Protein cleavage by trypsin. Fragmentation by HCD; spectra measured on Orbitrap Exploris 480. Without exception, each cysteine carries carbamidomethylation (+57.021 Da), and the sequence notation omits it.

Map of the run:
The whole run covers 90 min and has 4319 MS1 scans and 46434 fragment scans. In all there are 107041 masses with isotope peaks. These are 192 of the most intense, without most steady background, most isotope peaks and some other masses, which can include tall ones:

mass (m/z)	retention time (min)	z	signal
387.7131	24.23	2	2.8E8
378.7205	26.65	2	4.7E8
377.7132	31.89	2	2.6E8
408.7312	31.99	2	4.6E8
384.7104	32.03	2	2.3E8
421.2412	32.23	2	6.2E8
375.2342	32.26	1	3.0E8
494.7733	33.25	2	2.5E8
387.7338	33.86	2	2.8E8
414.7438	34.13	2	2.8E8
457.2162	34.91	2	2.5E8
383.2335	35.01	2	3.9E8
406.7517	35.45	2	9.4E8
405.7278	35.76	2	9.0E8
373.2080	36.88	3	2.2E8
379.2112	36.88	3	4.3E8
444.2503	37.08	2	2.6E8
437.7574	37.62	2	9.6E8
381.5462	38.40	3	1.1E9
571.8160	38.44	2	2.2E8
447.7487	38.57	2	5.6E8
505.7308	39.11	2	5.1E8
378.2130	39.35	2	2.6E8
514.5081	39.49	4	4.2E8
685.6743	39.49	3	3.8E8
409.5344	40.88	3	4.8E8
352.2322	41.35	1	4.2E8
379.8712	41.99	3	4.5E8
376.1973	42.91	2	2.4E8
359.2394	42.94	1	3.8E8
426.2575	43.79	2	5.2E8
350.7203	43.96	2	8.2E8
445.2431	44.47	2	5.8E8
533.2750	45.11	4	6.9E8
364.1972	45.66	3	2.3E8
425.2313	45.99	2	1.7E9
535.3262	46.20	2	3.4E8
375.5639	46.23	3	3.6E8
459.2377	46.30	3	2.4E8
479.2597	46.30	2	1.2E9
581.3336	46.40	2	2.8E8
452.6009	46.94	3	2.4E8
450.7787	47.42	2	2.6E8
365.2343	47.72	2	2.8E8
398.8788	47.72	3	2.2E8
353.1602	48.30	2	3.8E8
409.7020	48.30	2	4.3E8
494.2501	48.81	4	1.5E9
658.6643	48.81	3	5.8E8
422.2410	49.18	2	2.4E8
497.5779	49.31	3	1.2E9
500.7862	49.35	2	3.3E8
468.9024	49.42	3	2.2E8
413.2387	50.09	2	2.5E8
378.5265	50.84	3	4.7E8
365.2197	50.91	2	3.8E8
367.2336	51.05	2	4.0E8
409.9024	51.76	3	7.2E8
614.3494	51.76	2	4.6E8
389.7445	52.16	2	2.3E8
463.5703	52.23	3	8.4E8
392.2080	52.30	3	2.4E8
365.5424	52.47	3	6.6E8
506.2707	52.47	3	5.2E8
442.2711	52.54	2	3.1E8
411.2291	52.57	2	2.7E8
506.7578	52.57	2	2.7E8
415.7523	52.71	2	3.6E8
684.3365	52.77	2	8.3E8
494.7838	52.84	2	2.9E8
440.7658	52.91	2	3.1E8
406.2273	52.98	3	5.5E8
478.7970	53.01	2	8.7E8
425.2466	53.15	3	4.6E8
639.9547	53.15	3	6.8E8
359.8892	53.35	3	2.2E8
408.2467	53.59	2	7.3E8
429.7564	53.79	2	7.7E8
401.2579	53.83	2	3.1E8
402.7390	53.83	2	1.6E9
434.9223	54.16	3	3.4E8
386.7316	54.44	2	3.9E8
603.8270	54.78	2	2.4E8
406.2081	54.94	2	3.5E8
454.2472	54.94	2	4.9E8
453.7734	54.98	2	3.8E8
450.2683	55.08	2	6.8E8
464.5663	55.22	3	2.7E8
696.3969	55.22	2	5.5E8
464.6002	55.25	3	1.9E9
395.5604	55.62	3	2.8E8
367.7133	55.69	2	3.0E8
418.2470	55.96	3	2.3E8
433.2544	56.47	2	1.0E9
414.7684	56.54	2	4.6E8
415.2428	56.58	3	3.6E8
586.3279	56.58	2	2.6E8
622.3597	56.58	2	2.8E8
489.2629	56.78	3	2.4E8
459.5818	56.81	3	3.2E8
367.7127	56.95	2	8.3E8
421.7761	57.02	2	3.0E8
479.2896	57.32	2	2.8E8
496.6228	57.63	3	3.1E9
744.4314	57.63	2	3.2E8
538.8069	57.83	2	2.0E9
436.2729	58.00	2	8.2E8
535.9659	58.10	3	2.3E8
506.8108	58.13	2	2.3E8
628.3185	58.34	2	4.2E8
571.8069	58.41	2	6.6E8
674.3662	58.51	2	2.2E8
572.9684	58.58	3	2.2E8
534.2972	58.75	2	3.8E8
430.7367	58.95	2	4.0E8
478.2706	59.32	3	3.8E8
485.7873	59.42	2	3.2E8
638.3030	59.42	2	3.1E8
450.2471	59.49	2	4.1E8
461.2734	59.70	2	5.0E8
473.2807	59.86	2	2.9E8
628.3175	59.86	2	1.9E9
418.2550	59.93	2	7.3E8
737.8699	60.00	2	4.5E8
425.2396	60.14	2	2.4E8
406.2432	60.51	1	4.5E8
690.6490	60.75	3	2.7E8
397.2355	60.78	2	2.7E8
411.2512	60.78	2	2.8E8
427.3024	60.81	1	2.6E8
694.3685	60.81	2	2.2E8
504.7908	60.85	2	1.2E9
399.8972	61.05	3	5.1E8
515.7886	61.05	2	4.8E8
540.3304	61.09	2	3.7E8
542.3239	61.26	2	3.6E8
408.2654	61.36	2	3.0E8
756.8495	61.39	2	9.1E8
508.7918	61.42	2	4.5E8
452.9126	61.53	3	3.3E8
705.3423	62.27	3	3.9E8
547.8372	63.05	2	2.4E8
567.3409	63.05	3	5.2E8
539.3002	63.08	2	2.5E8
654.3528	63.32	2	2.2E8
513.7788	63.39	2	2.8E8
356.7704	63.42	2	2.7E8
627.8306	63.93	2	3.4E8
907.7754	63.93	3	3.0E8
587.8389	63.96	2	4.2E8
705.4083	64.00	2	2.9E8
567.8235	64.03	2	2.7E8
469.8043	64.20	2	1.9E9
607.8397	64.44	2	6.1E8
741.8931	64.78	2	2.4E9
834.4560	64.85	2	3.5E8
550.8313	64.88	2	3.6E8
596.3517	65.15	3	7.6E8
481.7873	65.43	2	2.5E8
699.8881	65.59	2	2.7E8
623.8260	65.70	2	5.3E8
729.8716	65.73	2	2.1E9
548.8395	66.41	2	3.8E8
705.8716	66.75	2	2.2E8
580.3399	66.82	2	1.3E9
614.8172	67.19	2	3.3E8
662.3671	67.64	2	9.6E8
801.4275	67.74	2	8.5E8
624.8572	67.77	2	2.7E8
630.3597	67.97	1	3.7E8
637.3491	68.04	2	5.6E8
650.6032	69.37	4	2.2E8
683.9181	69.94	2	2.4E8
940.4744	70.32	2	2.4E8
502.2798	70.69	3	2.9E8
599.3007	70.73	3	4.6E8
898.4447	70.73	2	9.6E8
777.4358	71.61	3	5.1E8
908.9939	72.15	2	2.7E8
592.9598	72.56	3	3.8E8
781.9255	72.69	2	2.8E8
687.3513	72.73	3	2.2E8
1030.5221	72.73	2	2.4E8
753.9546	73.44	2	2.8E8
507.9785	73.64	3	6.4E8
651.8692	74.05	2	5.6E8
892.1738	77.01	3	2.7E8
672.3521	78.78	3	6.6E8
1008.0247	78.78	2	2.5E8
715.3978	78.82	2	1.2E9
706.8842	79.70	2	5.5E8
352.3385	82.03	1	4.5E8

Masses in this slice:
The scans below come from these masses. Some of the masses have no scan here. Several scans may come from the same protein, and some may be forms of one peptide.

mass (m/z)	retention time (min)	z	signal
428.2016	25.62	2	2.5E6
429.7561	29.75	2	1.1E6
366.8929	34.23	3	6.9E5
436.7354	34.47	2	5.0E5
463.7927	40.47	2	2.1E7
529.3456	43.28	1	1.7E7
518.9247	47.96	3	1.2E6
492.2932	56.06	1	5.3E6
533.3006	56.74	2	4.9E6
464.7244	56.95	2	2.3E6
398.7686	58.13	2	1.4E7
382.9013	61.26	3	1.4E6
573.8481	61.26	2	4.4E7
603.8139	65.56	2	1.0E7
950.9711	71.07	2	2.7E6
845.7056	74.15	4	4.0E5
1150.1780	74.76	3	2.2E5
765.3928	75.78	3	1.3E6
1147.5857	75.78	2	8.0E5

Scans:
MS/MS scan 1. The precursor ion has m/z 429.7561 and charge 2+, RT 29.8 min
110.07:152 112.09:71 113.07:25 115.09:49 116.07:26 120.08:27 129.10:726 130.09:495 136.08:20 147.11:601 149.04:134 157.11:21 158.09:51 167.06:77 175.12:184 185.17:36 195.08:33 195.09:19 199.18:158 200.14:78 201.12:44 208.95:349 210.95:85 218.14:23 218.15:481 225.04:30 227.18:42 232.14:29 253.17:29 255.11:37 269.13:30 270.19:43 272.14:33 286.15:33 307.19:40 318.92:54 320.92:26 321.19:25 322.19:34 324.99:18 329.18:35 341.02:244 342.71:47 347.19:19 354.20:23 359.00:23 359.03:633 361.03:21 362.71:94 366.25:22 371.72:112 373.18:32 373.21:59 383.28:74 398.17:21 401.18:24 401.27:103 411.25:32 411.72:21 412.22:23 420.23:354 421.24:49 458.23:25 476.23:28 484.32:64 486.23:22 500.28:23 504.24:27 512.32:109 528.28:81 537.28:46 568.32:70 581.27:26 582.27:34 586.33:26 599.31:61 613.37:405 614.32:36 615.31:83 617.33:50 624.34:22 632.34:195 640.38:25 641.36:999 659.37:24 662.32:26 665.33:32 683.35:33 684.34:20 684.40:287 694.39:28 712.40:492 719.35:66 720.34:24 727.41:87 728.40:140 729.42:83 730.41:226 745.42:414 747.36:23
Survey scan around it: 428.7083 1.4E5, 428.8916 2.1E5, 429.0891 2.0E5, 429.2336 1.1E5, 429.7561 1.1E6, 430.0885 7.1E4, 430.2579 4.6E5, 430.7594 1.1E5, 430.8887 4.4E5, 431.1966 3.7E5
Peptide call: ILREEAK (moderate, 75%); alternatively LLREEAK (very weak, 20%)
Annotated peaks, taking the likeliest candidate:
641.36,b5
129.10,y1-H2O
147.11,y1
130.09,y1-NH3
712.40,b6
218.15,y2
745.42,y6
613.37,a5
684.40,a6
632.34,y5
199.18,a2
728.40,y6-NH3
512.32,b4
727.41,y6-H2O
615.31,y5-NH3
528.28,LREE internal
200.14,y2-H2O
383.28,b3
112.09,immonium R-NH3
484.32,a4
373.21,y6++
421.24,precursor-NH3++
201.12,y2-NH3
270.19,LR internal
227.18,b2
614.32,y5-H2O
329.18,y3-H2O
286.15,RE internal
694.39,b6-H2O
476.23,y4
458.23,y4-H2O
321.19,b5++
486.23,REEA internal
366.25,b3-NH3
624.34,b5-NH3
347.19,y3

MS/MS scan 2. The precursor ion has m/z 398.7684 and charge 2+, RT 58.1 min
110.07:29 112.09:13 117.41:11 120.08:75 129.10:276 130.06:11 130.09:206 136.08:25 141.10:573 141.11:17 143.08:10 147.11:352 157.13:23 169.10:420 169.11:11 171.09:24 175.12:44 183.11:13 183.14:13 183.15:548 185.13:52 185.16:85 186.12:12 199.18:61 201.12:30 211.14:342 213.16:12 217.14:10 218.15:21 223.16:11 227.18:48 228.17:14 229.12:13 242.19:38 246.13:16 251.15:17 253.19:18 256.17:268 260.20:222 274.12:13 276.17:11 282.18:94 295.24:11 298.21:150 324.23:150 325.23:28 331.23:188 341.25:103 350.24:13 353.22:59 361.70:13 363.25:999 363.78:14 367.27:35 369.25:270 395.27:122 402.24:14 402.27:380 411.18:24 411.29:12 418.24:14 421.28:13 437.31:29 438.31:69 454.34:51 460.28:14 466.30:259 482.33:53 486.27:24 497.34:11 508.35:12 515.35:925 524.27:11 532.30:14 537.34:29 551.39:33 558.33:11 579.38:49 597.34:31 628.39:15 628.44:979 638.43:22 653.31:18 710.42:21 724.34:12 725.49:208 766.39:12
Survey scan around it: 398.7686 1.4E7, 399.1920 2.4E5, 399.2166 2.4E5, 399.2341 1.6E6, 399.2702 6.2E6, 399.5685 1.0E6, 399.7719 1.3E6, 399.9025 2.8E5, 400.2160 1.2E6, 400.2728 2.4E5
Peptide call: APLLAALK (very strong, 99%)
Annotated peaks:
363.25,y7++
628.44,y6
515.35,y5
141.10,a2
183.15,PL-CO internal
169.10,b2
402.27,y4
147.11,y1
211.14,PL internal
129.10,y1-H2O
369.25,LLAA internal
256.17,LAA internal
466.30,b5
260.20,y2
725.49,y7
130.09,y1-NH3
331.23,y3
324.23,PLL internal
298.21,LLA internal
395.27,b4
282.18,b3
438.31,a5
199.18,LL-CO internal
185.13,LA internal
579.38,PLLAAL internal
227.18,LL internal
242.19,y2-H2O
367.27,a4
537.34,b6
157.13,LA-CO internal
143.08,AA internal

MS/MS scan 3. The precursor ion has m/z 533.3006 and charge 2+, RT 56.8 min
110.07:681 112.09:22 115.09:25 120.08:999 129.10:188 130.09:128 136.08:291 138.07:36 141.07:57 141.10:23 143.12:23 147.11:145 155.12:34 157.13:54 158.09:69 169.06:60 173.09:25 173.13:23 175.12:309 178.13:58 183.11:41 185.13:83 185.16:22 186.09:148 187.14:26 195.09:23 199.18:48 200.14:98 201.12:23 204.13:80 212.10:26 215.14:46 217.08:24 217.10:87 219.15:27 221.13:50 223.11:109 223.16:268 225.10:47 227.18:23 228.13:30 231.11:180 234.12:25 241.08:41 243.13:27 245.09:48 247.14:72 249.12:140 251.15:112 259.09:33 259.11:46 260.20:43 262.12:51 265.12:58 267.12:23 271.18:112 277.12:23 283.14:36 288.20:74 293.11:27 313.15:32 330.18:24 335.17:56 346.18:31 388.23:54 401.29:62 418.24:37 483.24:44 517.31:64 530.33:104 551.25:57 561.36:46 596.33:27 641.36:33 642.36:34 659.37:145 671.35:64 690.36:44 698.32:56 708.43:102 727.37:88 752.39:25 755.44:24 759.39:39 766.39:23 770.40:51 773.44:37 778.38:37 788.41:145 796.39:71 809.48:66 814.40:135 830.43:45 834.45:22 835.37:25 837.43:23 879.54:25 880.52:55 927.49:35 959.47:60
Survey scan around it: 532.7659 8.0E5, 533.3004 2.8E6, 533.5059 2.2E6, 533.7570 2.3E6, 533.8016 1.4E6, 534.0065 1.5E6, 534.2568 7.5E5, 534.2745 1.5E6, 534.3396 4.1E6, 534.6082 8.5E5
Peptide call: ANATFSTLIK (very strong, 99%)
Annotated peaks:
120.08,immonium F
129.10,y1-H2O
186.09,b2
147.11,y1
130.09,y1-NH3
708.43,y6
158.09,a2
809.48,y7
169.06,b2-NH3
880.52,y8
561.36,y5
260.20,y2
Apparently also in the isolation window: IAAEGTVEAYIHGGGR/3 at m/z 534.28, with y1 175.12, b2 185.13, y4 346.18, y5 483.24, y6 596.33, y7 759.39, y8 830.43, y9 959.47

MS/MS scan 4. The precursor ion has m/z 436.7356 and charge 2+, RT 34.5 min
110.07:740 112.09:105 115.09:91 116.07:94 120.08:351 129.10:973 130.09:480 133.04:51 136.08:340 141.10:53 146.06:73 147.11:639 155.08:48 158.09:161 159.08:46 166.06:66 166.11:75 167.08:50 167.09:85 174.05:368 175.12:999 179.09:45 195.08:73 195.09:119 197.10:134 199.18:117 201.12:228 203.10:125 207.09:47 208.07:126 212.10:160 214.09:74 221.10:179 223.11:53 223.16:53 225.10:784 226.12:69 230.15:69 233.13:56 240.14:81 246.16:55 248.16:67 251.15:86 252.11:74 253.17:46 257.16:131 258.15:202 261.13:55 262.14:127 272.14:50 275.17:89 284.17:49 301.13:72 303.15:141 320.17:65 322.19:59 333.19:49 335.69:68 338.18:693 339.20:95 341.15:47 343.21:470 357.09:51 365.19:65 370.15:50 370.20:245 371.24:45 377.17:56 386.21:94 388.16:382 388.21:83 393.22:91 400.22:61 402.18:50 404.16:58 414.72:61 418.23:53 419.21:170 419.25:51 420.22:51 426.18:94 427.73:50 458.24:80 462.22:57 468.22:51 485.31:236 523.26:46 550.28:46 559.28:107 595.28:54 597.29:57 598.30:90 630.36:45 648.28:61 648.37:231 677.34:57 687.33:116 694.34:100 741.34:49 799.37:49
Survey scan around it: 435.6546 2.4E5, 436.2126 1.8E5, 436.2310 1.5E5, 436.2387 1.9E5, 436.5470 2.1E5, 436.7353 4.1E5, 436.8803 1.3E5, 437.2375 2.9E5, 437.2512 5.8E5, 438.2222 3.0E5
Peptide call: SHYPLQK (very strong, 98%)
Annotated peaks:
129.10,y1-H2O
225.10,b2
110.07,immonium H
147.11,y1
130.09,y1-NH3
388.16,b3
136.08,immonium Y
485.31,y4
648.37,y5
258.15,y2-NH3
197.10,a2
257.16,y2-H2O
339.20,PLQ internal
393.22,y6++
598.30,b5
275.17,y2
370.15,b3-H2O
427.73,precursor-H2O++
207.09,b2-H2O

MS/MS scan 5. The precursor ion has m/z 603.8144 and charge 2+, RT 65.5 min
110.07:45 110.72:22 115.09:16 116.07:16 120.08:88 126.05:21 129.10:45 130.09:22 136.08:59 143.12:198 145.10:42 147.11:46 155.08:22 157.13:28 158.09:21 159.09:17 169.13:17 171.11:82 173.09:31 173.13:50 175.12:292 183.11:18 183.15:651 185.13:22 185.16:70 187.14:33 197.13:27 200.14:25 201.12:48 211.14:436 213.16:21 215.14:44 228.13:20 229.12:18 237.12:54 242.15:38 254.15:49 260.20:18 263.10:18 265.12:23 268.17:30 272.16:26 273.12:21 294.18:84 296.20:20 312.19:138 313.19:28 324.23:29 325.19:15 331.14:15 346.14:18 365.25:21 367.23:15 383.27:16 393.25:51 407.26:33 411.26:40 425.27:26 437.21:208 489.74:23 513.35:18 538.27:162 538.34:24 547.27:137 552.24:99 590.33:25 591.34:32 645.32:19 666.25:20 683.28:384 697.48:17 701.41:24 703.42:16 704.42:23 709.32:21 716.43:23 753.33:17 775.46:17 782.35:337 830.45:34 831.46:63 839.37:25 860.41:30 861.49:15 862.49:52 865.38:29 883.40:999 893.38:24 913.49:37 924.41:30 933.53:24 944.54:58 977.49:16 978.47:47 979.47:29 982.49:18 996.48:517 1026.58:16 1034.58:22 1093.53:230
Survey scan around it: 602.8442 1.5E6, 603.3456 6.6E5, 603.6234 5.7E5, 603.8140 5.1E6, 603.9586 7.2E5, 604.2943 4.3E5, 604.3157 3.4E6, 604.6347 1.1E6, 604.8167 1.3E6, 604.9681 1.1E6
Peptide call: IPLTVMDFDR (very strong, 99%)
Annotated peaks:
883.40,y7
183.15,a2
996.48,y8
211.14,b2
683.28,y5
782.35,y6
175.12,y1
1093.53,y9
437.21,y3
538.27,y9-H2O++
312.19,PLT internal
547.27,y9++
552.24,y4
120.08,immonium F
294.18,PLT-H2O internal
173.13,TV-CO internal
201.12,TV internal
978.47,y8-H2O
215.14,LT internal
411.26,PLTV internal
187.14,LT-CO internal
407.26,b4-H2O
865.38,y7-H2O
324.23,b3
197.13,LT-H2O internal
425.27,b4
489.74,y8-H2O++
273.12,y2-NH3
158.09,y1-NH3
666.25,y5-NH3
263.10,DF internal
183.11,TV-H2O internal
346.14,VMD internal
Apparently also in the isolation window: AVAAVFDTISQAM[+15.9949]ASGEK/3 at m/z 604.63, with y1 147.11, b2 171.11, b3 242.15, b4 313.19, y7 709.32, y9 924.41

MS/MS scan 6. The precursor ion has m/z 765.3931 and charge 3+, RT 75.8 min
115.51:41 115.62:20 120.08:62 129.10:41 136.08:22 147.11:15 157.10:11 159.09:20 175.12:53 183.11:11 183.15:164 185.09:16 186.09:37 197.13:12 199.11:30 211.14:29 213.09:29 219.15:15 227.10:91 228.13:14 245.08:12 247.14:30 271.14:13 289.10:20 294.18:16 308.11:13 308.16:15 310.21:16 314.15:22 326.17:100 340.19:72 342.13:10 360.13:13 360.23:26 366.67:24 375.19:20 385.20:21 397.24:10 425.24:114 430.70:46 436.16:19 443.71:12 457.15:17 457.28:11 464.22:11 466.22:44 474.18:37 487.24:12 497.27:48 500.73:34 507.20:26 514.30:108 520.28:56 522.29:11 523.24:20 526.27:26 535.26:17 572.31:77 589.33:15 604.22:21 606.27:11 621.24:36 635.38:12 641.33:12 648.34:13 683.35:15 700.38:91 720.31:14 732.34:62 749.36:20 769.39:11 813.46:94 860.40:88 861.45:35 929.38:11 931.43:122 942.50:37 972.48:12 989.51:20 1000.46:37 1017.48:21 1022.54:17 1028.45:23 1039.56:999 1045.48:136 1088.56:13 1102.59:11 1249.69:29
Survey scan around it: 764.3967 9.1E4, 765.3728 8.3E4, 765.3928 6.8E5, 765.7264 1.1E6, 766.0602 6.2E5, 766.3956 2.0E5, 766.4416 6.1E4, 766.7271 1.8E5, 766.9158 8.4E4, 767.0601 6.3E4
Peptide call: DPIVFCQANPIPEIWPIER (very strong, 98%)
Annotated peaks:
1039.56,y8
183.15,PI-CO internal
1045.48,b9
931.43,b8
425.24,b4
514.30,y4
326.17,b3
813.46,y6
227.10,PE internal
700.38,y5
860.40,b7
572.31,b5
340.19,IPE internal
120.08,immonium F
732.34,b6
520.28,y8++
175.12,y1
497.27,y4-NH3
942.50,y7
474.18,CQAN internal
186.09,AN internal
199.11,PE-CO internal
247.14,VF internal
211.14,PI internal
213.09,b2
1249.69,y10
526.27,PEIW internal
360.23,IVF internal
507.20,FCQA internal
1028.45,b9-NH3
314.15,QAN internal
1017.48,a9
159.09,immonium W
289.10,CQ internal
436.16,FCQ internal
1022.54,y8-NH3
185.09,a2
310.21,PIV internal
683.35,y5-NH3
308.16,b3-H2O
219.15,VF-CO internal
360.13,CQA internal
308.11,FC internal
457.28,PIVF internal
397.24,a4

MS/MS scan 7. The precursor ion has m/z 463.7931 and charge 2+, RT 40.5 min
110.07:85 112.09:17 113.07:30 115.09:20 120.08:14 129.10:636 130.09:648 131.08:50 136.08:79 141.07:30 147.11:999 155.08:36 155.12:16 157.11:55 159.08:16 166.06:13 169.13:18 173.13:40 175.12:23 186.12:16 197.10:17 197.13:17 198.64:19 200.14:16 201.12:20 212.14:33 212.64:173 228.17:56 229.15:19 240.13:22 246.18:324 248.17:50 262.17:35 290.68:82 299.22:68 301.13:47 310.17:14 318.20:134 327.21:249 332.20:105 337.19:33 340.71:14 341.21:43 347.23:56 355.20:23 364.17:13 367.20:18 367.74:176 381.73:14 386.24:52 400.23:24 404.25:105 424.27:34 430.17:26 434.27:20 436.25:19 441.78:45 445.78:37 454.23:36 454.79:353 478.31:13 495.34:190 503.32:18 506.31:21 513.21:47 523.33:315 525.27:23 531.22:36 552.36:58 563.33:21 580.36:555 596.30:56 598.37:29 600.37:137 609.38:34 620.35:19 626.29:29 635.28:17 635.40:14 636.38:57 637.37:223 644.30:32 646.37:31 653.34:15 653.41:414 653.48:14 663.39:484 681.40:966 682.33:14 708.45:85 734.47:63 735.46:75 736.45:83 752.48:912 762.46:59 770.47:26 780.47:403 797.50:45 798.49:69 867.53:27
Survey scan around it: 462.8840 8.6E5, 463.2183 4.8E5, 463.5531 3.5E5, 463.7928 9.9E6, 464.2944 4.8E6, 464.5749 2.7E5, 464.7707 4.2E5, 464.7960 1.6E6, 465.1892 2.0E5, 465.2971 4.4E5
Peptide call: RGIPVGTVK (very strong, 99%)
Annotated peaks:
147.11,y1
681.40,b7
752.48,a8
130.09,y1-NH3
129.10,y1-H2O
580.36,b6
663.39,b7-H2O
653.41,a7
780.47,b8
454.79,precursor-H2O++
246.18,y2
523.33,b5
327.21,b3
495.34,a5
212.64,b4++
600.37,y6
404.25,y4
332.20,b7-H2O++
290.68,b6++
299.22,a3
762.46,b8-H2O
552.36,a6
228.17,y2-H2O
347.23,y3
386.24,y4-H2O
131.08,GT-CO internal
341.21,b7++
173.13,TV-CO internal
262.17,b5++
424.27,b4
141.07,GT-H2O internal
770.47,y8
355.20,PVGT internal
506.31,b5-NH3
563.33,b6-NH3
201.12,TV internal
229.15,y2-NH3
169.13,PV-CO internal
503.32,y5
197.13,PV internal
112.09,immonium R-NH3
197.10,b2-NH3
159.08,GT internal
381.73,b8-H2O++
Apparently also in the isolation window: YHETIM[+15.9949]AASGYK/3 at m/z 462.88, with b2 301.13, y2 310.17, y3 367.20, b3 430.17, y4 454.23, y5 525.27, b4 531.22, y6 596.30, b5 644.30

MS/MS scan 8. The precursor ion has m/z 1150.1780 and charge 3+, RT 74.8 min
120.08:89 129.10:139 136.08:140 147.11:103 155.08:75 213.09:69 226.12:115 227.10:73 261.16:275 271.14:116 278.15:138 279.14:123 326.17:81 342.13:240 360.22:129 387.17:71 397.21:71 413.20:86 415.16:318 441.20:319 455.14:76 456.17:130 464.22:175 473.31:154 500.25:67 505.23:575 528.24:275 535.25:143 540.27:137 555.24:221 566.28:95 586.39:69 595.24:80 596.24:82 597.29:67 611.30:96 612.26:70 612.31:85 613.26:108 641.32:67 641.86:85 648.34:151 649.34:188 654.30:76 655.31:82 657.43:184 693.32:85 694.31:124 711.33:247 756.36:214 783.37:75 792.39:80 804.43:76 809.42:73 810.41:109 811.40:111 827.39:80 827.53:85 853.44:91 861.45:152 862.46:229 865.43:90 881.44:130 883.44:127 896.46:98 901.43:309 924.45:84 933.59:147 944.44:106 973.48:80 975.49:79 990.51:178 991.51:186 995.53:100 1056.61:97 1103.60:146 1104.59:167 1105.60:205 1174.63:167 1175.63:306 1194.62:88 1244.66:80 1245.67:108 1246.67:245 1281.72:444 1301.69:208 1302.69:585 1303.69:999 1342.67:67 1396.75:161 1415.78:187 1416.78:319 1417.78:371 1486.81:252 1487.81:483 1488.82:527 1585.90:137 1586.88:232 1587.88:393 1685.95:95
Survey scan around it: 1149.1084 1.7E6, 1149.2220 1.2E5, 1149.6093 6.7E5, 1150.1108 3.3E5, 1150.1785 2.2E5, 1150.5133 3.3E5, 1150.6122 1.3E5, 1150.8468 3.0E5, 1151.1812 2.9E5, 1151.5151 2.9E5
Peptide call: CMYCGNCYTMAPGMEIIDPQNDGIAILVGGK (strong, 90%)
Annotated peaks:
1281.72,y13
261.16,y3
657.43,y7
1396.75,y14
473.31,y5
136.08,immonium Y
129.10,y1-H2O
360.22,y4
147.11,y1
1056.61,y11
827.53,y9
455.14,b3
586.39,y6

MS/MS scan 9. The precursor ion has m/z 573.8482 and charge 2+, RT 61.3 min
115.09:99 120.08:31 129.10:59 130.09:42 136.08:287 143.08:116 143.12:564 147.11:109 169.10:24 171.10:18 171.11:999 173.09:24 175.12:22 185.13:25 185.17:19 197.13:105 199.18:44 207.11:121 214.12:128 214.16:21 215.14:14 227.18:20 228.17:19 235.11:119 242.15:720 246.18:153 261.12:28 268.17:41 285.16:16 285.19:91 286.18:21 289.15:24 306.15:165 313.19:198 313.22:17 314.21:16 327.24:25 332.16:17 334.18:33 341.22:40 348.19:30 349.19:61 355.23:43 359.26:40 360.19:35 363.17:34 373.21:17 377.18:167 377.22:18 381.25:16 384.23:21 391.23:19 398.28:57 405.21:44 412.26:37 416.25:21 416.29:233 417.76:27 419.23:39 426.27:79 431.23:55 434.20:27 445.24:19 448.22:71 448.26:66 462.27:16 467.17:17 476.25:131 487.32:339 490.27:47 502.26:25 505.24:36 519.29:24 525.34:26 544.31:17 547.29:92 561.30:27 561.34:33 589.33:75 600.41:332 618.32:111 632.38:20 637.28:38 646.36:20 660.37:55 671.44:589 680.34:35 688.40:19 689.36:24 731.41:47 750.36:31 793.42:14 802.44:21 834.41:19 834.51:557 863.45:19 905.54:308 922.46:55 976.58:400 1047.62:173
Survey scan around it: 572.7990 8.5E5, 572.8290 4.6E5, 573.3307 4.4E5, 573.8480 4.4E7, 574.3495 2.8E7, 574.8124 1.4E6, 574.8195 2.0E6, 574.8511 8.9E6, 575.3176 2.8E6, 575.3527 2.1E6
Peptide call: VAAAYAIAGIVK (very strong, 99%)
Annotated peaks:
171.11,b2
242.15,b3
671.44,y7
143.12,a2
834.51,y8
976.58,y10
487.32,y5
600.41,y6
905.54,y9
136.08,immonium Y
416.29,y4
313.19,b4
1047.62,y11
377.18,AAAY internal
306.15,AAY internal
246.18,y2
476.25,b5
214.12,AAA internal
207.11,AY-CO internal
235.11,AY internal
143.08,AA internal
147.11,y1
115.09,AA-CO internal
547.29,b6
285.19,a4
448.26,a5
129.10,y1-H2O
398.28,y4-H2O
660.37,b7
731.41,b8
355.23,IAGI internal
130.09,y1-NH3
359.26,y3
341.22,AGIV internal
419.23,AYAI internal
348.19,YAI internal
417.76,y8++
185.13,AI internal
519.29,a6
214.16,a3
632.38,a7
228.17,y2-H2O

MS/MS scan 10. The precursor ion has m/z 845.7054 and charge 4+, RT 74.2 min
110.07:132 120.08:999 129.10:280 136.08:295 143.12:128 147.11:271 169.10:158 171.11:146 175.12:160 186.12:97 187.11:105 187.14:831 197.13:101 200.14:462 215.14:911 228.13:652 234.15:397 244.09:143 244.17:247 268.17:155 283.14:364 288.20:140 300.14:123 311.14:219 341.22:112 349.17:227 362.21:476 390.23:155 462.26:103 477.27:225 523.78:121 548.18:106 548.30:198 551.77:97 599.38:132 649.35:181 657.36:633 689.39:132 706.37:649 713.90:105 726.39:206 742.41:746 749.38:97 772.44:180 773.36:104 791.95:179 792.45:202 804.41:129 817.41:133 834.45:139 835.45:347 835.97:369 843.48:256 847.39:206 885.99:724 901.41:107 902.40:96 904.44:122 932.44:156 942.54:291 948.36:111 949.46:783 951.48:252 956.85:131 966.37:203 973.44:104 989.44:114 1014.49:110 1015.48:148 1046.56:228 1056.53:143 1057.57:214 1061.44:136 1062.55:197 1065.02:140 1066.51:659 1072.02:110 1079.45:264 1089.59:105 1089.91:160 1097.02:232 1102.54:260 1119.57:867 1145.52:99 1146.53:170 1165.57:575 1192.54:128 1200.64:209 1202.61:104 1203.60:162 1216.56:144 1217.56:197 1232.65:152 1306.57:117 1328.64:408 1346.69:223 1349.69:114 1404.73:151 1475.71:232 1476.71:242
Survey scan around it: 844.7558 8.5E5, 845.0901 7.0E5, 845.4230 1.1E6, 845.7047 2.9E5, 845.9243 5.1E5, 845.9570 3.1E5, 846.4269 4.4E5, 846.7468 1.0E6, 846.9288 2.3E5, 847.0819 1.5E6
Peptide call: IGETIYRLGMTNFLTSVGLPAVPQMVYRPR (strong, 90%)
Annotated peaks:
120.08,immonium F
742.41,y13++
885.99,y16++
657.36,y11++
362.21,FLT internal
136.08,immonium Y
942.54,y17++
1046.56,y8
792.45,y14++ 13C
791.95,y14++
175.12,y1
268.17,GLP internal
171.11,b2
804.41,y6-NH3
143.12,a2
523.78,y8++
1349.69,b12
713.90,y12++

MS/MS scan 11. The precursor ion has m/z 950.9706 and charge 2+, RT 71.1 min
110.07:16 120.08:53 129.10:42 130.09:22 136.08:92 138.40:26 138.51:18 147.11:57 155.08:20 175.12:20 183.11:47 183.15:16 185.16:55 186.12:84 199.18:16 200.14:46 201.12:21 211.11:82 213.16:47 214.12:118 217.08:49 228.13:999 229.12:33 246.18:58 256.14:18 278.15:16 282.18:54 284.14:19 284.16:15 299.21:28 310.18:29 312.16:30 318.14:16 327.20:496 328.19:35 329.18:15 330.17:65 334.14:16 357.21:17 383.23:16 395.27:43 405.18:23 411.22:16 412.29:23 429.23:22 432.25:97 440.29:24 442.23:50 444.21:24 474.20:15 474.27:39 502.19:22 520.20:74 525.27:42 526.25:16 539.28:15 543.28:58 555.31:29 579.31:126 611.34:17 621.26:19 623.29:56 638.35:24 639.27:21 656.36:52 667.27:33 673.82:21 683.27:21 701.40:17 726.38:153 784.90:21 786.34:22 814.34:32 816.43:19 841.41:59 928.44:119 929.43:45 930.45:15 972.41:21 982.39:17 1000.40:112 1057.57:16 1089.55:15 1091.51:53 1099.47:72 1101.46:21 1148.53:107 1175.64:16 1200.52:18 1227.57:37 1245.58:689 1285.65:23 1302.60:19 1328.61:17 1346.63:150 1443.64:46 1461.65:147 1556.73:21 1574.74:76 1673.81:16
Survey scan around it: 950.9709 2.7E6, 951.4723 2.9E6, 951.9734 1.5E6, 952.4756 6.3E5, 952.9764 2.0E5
Peptide call: INVLDTPGYSDFFGEVK (very strong, 99%)
Annotated peaks:
228.13,b2
1245.58,y11
327.20,b3
726.38,y6
1346.63,y12
1461.65,y13
579.31,y5
928.44,y8
214.12,NV internal
1148.53,y10
432.25,y4
136.08,immonium Y
186.12,NV-CO internal
211.11,b2-NH3
1574.74,y14
520.20,PGYSD internal
330.17,LDT internal
841.41,y7
246.18,y2
147.11,y1
623.29,y11++
185.16,VL-CO internal
120.08,immonium F
1091.51,y9
656.36,b6
442.23,NVLD internal
217.08,DT internal
213.16,VL internal
200.14,a2
1443.64,y13-H2O
129.10,y1-H2O
1227.57,y11-H2O
328.19,VLD internal
229.12,LD internal
667.27,PGYSDF internal
312.16,LDT-H2O internal
310.18,b3-NH3
555.31,b5
299.21,a3
638.35,b6-H2O
440.29,b4
412.29,a4
405.18,PGYS internal
130.09,y1-NH3
429.23,VLDT internal
673.82,y12++
1556.73,y14-H2O
201.12,LD-CO internal
155.08,PG internal
1328.61,y12-H2O
357.21,y3-H2O
318.14,PGY internal
334.14,FGE internal
1673.81,y15
Apparently also in the isolation window: GLYPWNNGAIDLNPVMK/2 at m/z 951.48, with y2 278.15, y4 474.27, y6 701.40, y7 816.43, y10 1057.57, y12 1285.65

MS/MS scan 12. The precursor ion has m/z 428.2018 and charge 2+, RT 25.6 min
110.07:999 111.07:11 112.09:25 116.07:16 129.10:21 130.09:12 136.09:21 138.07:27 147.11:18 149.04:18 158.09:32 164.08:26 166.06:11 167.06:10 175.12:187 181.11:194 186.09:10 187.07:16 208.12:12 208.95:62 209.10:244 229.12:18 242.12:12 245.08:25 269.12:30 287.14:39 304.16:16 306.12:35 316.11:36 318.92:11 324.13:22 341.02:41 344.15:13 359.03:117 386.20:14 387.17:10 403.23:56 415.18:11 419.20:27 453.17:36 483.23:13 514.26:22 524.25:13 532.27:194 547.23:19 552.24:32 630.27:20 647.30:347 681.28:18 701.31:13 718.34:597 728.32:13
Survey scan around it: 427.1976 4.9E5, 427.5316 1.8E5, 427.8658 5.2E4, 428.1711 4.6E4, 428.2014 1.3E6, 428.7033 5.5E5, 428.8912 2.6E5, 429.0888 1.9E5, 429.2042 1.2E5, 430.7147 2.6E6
Peptide call: HADEVER (very strong, 99%)
Annotated peaks:
110.07,immonium H
718.34,y6
647.30,y5
209.10,b2
181.11,a2
532.27,y4
175.12,y1
403.23,y3
287.14,y2-NH3
316.11,ADE internal
453.17,b4
306.12,b3-H2O
158.09,y1-NH3
552.24,b5
419.20,precursor-H2O++
112.09,immonium R-NH3
245.08,DE internal
514.26,y4-H2O
324.13,b3
630.27,y5-NH3
681.28,b6
229.12,EV internal
304.16,y2
187.07,AD internal
386.20,y3-NH3
344.15,DEV internal
524.25,a5
701.31,y6-NH3
415.18,ADEV internal

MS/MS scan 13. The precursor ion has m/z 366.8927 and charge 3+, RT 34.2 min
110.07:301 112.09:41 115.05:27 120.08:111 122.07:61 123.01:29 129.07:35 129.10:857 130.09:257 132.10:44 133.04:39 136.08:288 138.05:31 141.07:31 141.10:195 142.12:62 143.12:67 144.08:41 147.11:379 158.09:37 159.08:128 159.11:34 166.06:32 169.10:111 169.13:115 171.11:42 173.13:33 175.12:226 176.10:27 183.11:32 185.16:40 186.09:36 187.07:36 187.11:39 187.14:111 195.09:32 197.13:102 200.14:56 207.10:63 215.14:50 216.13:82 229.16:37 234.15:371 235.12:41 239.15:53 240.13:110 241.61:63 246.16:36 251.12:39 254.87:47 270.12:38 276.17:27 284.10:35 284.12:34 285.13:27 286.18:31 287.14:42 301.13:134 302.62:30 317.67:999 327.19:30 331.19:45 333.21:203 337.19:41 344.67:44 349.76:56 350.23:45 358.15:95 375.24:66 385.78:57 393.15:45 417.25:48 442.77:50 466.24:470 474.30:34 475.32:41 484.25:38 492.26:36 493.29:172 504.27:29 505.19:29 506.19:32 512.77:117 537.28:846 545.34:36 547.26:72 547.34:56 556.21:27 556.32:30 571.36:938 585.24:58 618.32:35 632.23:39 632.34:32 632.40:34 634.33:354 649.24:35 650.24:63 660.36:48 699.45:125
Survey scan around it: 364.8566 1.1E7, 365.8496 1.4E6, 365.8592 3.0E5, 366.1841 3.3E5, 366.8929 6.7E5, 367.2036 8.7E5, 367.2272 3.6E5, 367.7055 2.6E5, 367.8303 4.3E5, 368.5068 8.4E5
Peptide call: ITGQKPVVTR (very strong, 99%)
Annotated peaks:
571.36,y5
175.12,y1
493.29,y9++
699.45,y6
187.14,a2
197.13,b2-H2O
375.24,y3
215.14,b2
442.77,y8++
350.23,y6++
112.09,immonium R-NH3
158.09,y1-NH3
474.30,y4
286.18,y5++
276.17,y2
Apparently also in the isolation window: YHGM[+15.9949]SGIVSK/3 at m/z 365.52, with y1 147.11, y2 234.15, b2 301.13, y3 333.21, b3 358.15, b4 505.19, b6 649.24

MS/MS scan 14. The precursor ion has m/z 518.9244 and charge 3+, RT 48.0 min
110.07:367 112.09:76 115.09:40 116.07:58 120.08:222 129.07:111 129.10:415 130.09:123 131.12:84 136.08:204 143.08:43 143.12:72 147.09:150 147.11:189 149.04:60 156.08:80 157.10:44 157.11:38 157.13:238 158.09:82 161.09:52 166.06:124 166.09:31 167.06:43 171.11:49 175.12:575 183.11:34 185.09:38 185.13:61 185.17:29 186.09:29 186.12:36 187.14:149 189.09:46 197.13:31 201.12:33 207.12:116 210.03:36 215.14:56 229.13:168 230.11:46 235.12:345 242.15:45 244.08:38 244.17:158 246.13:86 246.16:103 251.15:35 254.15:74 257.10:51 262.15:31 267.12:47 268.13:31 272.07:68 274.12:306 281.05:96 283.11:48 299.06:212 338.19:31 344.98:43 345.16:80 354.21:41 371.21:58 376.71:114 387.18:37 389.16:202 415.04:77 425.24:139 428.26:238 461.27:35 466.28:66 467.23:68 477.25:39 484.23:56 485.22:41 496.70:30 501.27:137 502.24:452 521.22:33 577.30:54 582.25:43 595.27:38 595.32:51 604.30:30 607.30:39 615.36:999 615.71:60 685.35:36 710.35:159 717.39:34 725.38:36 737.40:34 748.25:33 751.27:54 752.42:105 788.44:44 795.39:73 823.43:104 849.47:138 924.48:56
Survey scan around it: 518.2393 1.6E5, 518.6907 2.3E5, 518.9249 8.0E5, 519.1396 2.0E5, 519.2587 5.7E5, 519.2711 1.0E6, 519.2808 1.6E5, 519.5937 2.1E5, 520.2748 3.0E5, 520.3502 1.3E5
Peptide call: QCIGATTLDEYRK (strong, 90%)
Source protein: AAA domain-containing protein (GQ588_02575, A0A857DFM6)
Annotated peaks:
129.10,y1-H2O
136.08,immonium Y
147.11,y1
710.35,y5
130.09,y1-NH3
823.43,y6
112.09,immonium R-NH3
272.07,b2-NH3
466.28,y3
924.48,y7
577.30,y10++
595.32,y4

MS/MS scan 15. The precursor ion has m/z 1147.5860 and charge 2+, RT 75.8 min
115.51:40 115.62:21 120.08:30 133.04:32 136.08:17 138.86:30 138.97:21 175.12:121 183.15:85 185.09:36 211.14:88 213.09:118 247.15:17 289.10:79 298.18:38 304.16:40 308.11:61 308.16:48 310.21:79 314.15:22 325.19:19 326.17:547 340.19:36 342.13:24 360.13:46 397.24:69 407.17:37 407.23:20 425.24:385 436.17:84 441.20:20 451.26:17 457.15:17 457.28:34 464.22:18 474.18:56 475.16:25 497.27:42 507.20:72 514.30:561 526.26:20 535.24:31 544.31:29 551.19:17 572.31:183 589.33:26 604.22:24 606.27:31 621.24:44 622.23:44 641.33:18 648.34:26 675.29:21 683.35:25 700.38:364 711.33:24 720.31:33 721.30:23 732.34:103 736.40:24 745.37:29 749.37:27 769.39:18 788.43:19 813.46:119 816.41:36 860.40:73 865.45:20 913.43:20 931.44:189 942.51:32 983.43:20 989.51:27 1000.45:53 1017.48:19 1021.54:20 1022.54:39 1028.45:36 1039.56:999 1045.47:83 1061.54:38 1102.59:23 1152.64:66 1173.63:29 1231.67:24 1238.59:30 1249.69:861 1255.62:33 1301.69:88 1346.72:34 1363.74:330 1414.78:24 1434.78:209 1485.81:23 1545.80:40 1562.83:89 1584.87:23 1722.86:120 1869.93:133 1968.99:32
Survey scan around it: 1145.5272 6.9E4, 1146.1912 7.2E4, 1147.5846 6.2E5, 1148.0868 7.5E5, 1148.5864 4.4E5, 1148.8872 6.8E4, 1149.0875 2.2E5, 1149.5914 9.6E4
The same neutral mass as scan 6, at another charge and at about the same time. The peaks in common include that scan's b9, y1, y4, y5, y6, y7, y8 and y10.
Peptide call: DPIVFCQANPIPEIWPIER (very strong, 99%)
Annotated peaks:
1039.56,y8
1249.69,y10
514.30,y4
326.17,b3
425.24,b4
700.38,y5
1363.74,y11
1434.78,y12
931.44,b8
572.31,b5
1869.93,y15
175.12,y1
1722.86,y14
813.46,y6
213.09,b2
732.34,b6
1562.83,y13
211.14,PI internal
183.15,PI-CO internal
436.17,FCQ internal
1045.47,b9
289.10,CQ internal
310.21,PIV internal
860.40,b7
507.20,FCQA internal
397.24,a4
1152.64,y9
308.11,FC internal
474.18,CQAN internal
308.16,b3-H2O
360.13,CQA internal
497.27,y4-NH3
304.16,y2
1545.80,y13-NH3
1022.54,y8-NH3
298.18,a3
407.17,VFC internal
340.19,IPE internal
1028.45,b9-NH3
185.09,a2
1346.72,y11-NH3
457.28,PIVF internal
1255.62,b11
1968.99,y16
133.04,immonium C(cam)
942.51,y7
120.08,immonium F
1238.59,b11-NH3
745.37,PIVFCQ internal
544.31,a5
683.35,y5-NH3
736.40,PIPEIW internal
314.15,QAN internal
526.26,PEIW internal
407.23,b4-H2O
1021.54,y8-H2O
913.43,b8-H2O
325.19,NPI internal
1017.48,a9
247.15,VF internal

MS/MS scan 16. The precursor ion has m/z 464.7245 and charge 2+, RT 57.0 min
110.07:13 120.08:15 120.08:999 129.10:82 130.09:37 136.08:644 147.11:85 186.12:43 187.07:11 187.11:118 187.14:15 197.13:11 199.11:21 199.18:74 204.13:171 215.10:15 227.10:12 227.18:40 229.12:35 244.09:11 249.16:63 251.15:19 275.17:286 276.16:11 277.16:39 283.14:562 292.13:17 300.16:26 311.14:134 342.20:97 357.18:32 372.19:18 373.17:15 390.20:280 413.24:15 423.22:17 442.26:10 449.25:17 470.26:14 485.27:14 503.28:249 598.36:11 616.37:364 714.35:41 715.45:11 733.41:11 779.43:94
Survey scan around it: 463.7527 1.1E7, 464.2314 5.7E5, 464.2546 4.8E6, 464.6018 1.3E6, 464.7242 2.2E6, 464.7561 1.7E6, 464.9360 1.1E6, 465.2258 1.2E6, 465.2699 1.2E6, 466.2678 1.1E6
Peptide call: FYDLADGK (moderate, 80%); alternatively another sequence or form (very weak, 20%)
Annotated peaks:
120.08,immonium F
136.08,immonium Y
283.14,a2
390.20,y4
503.28,y5
204.13,y2
311.14,b2
187.11,y2-NH3
147.11,y1
129.10,y1-H2O
186.12,y2-H2O
130.09,y1-NH3
229.12,DL internal
357.18,LADG internal
300.16,DLA internal
372.19,y4-H2O
373.17,y4-NH3
485.27,y5-H2O
244.09,ADG internal
187.07,AD internal

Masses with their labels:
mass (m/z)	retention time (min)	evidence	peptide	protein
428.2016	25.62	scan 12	HADEVER	-
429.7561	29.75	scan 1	ILREEAK (I or L uncertain)	-
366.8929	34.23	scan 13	ITGQKPVVTR	-
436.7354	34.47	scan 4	SHYPLQK	-
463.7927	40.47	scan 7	RGIPVGTVK	-
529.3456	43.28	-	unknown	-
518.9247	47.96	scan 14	QCIGATTLDEYRK	AAA domain-containing protein (A0A857DFM6)
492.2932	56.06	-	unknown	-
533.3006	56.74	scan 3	ANATFSTLIK	-
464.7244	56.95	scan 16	FYDLADGK (uncertain)	-
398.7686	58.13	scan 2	APLLAALK	-
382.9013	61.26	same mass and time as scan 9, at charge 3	VAAAYAIAGIVK	-
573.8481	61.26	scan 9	VAAAYAIAGIVK	-
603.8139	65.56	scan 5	IPLTVMDFDR	-
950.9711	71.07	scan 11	INVLDTPGYSDFFGEVK	-
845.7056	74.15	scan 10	IGETIYRLGMTNFLTSVGLPAVPQMVYRPR	-
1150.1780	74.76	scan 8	CMYCGNCYTMAPGMEIIDPQNDGIAILVGGK	-
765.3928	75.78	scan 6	DPIVFCQANPIPEIWPIER	-
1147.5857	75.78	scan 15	DPIVFCQANPIPEIWPIER	-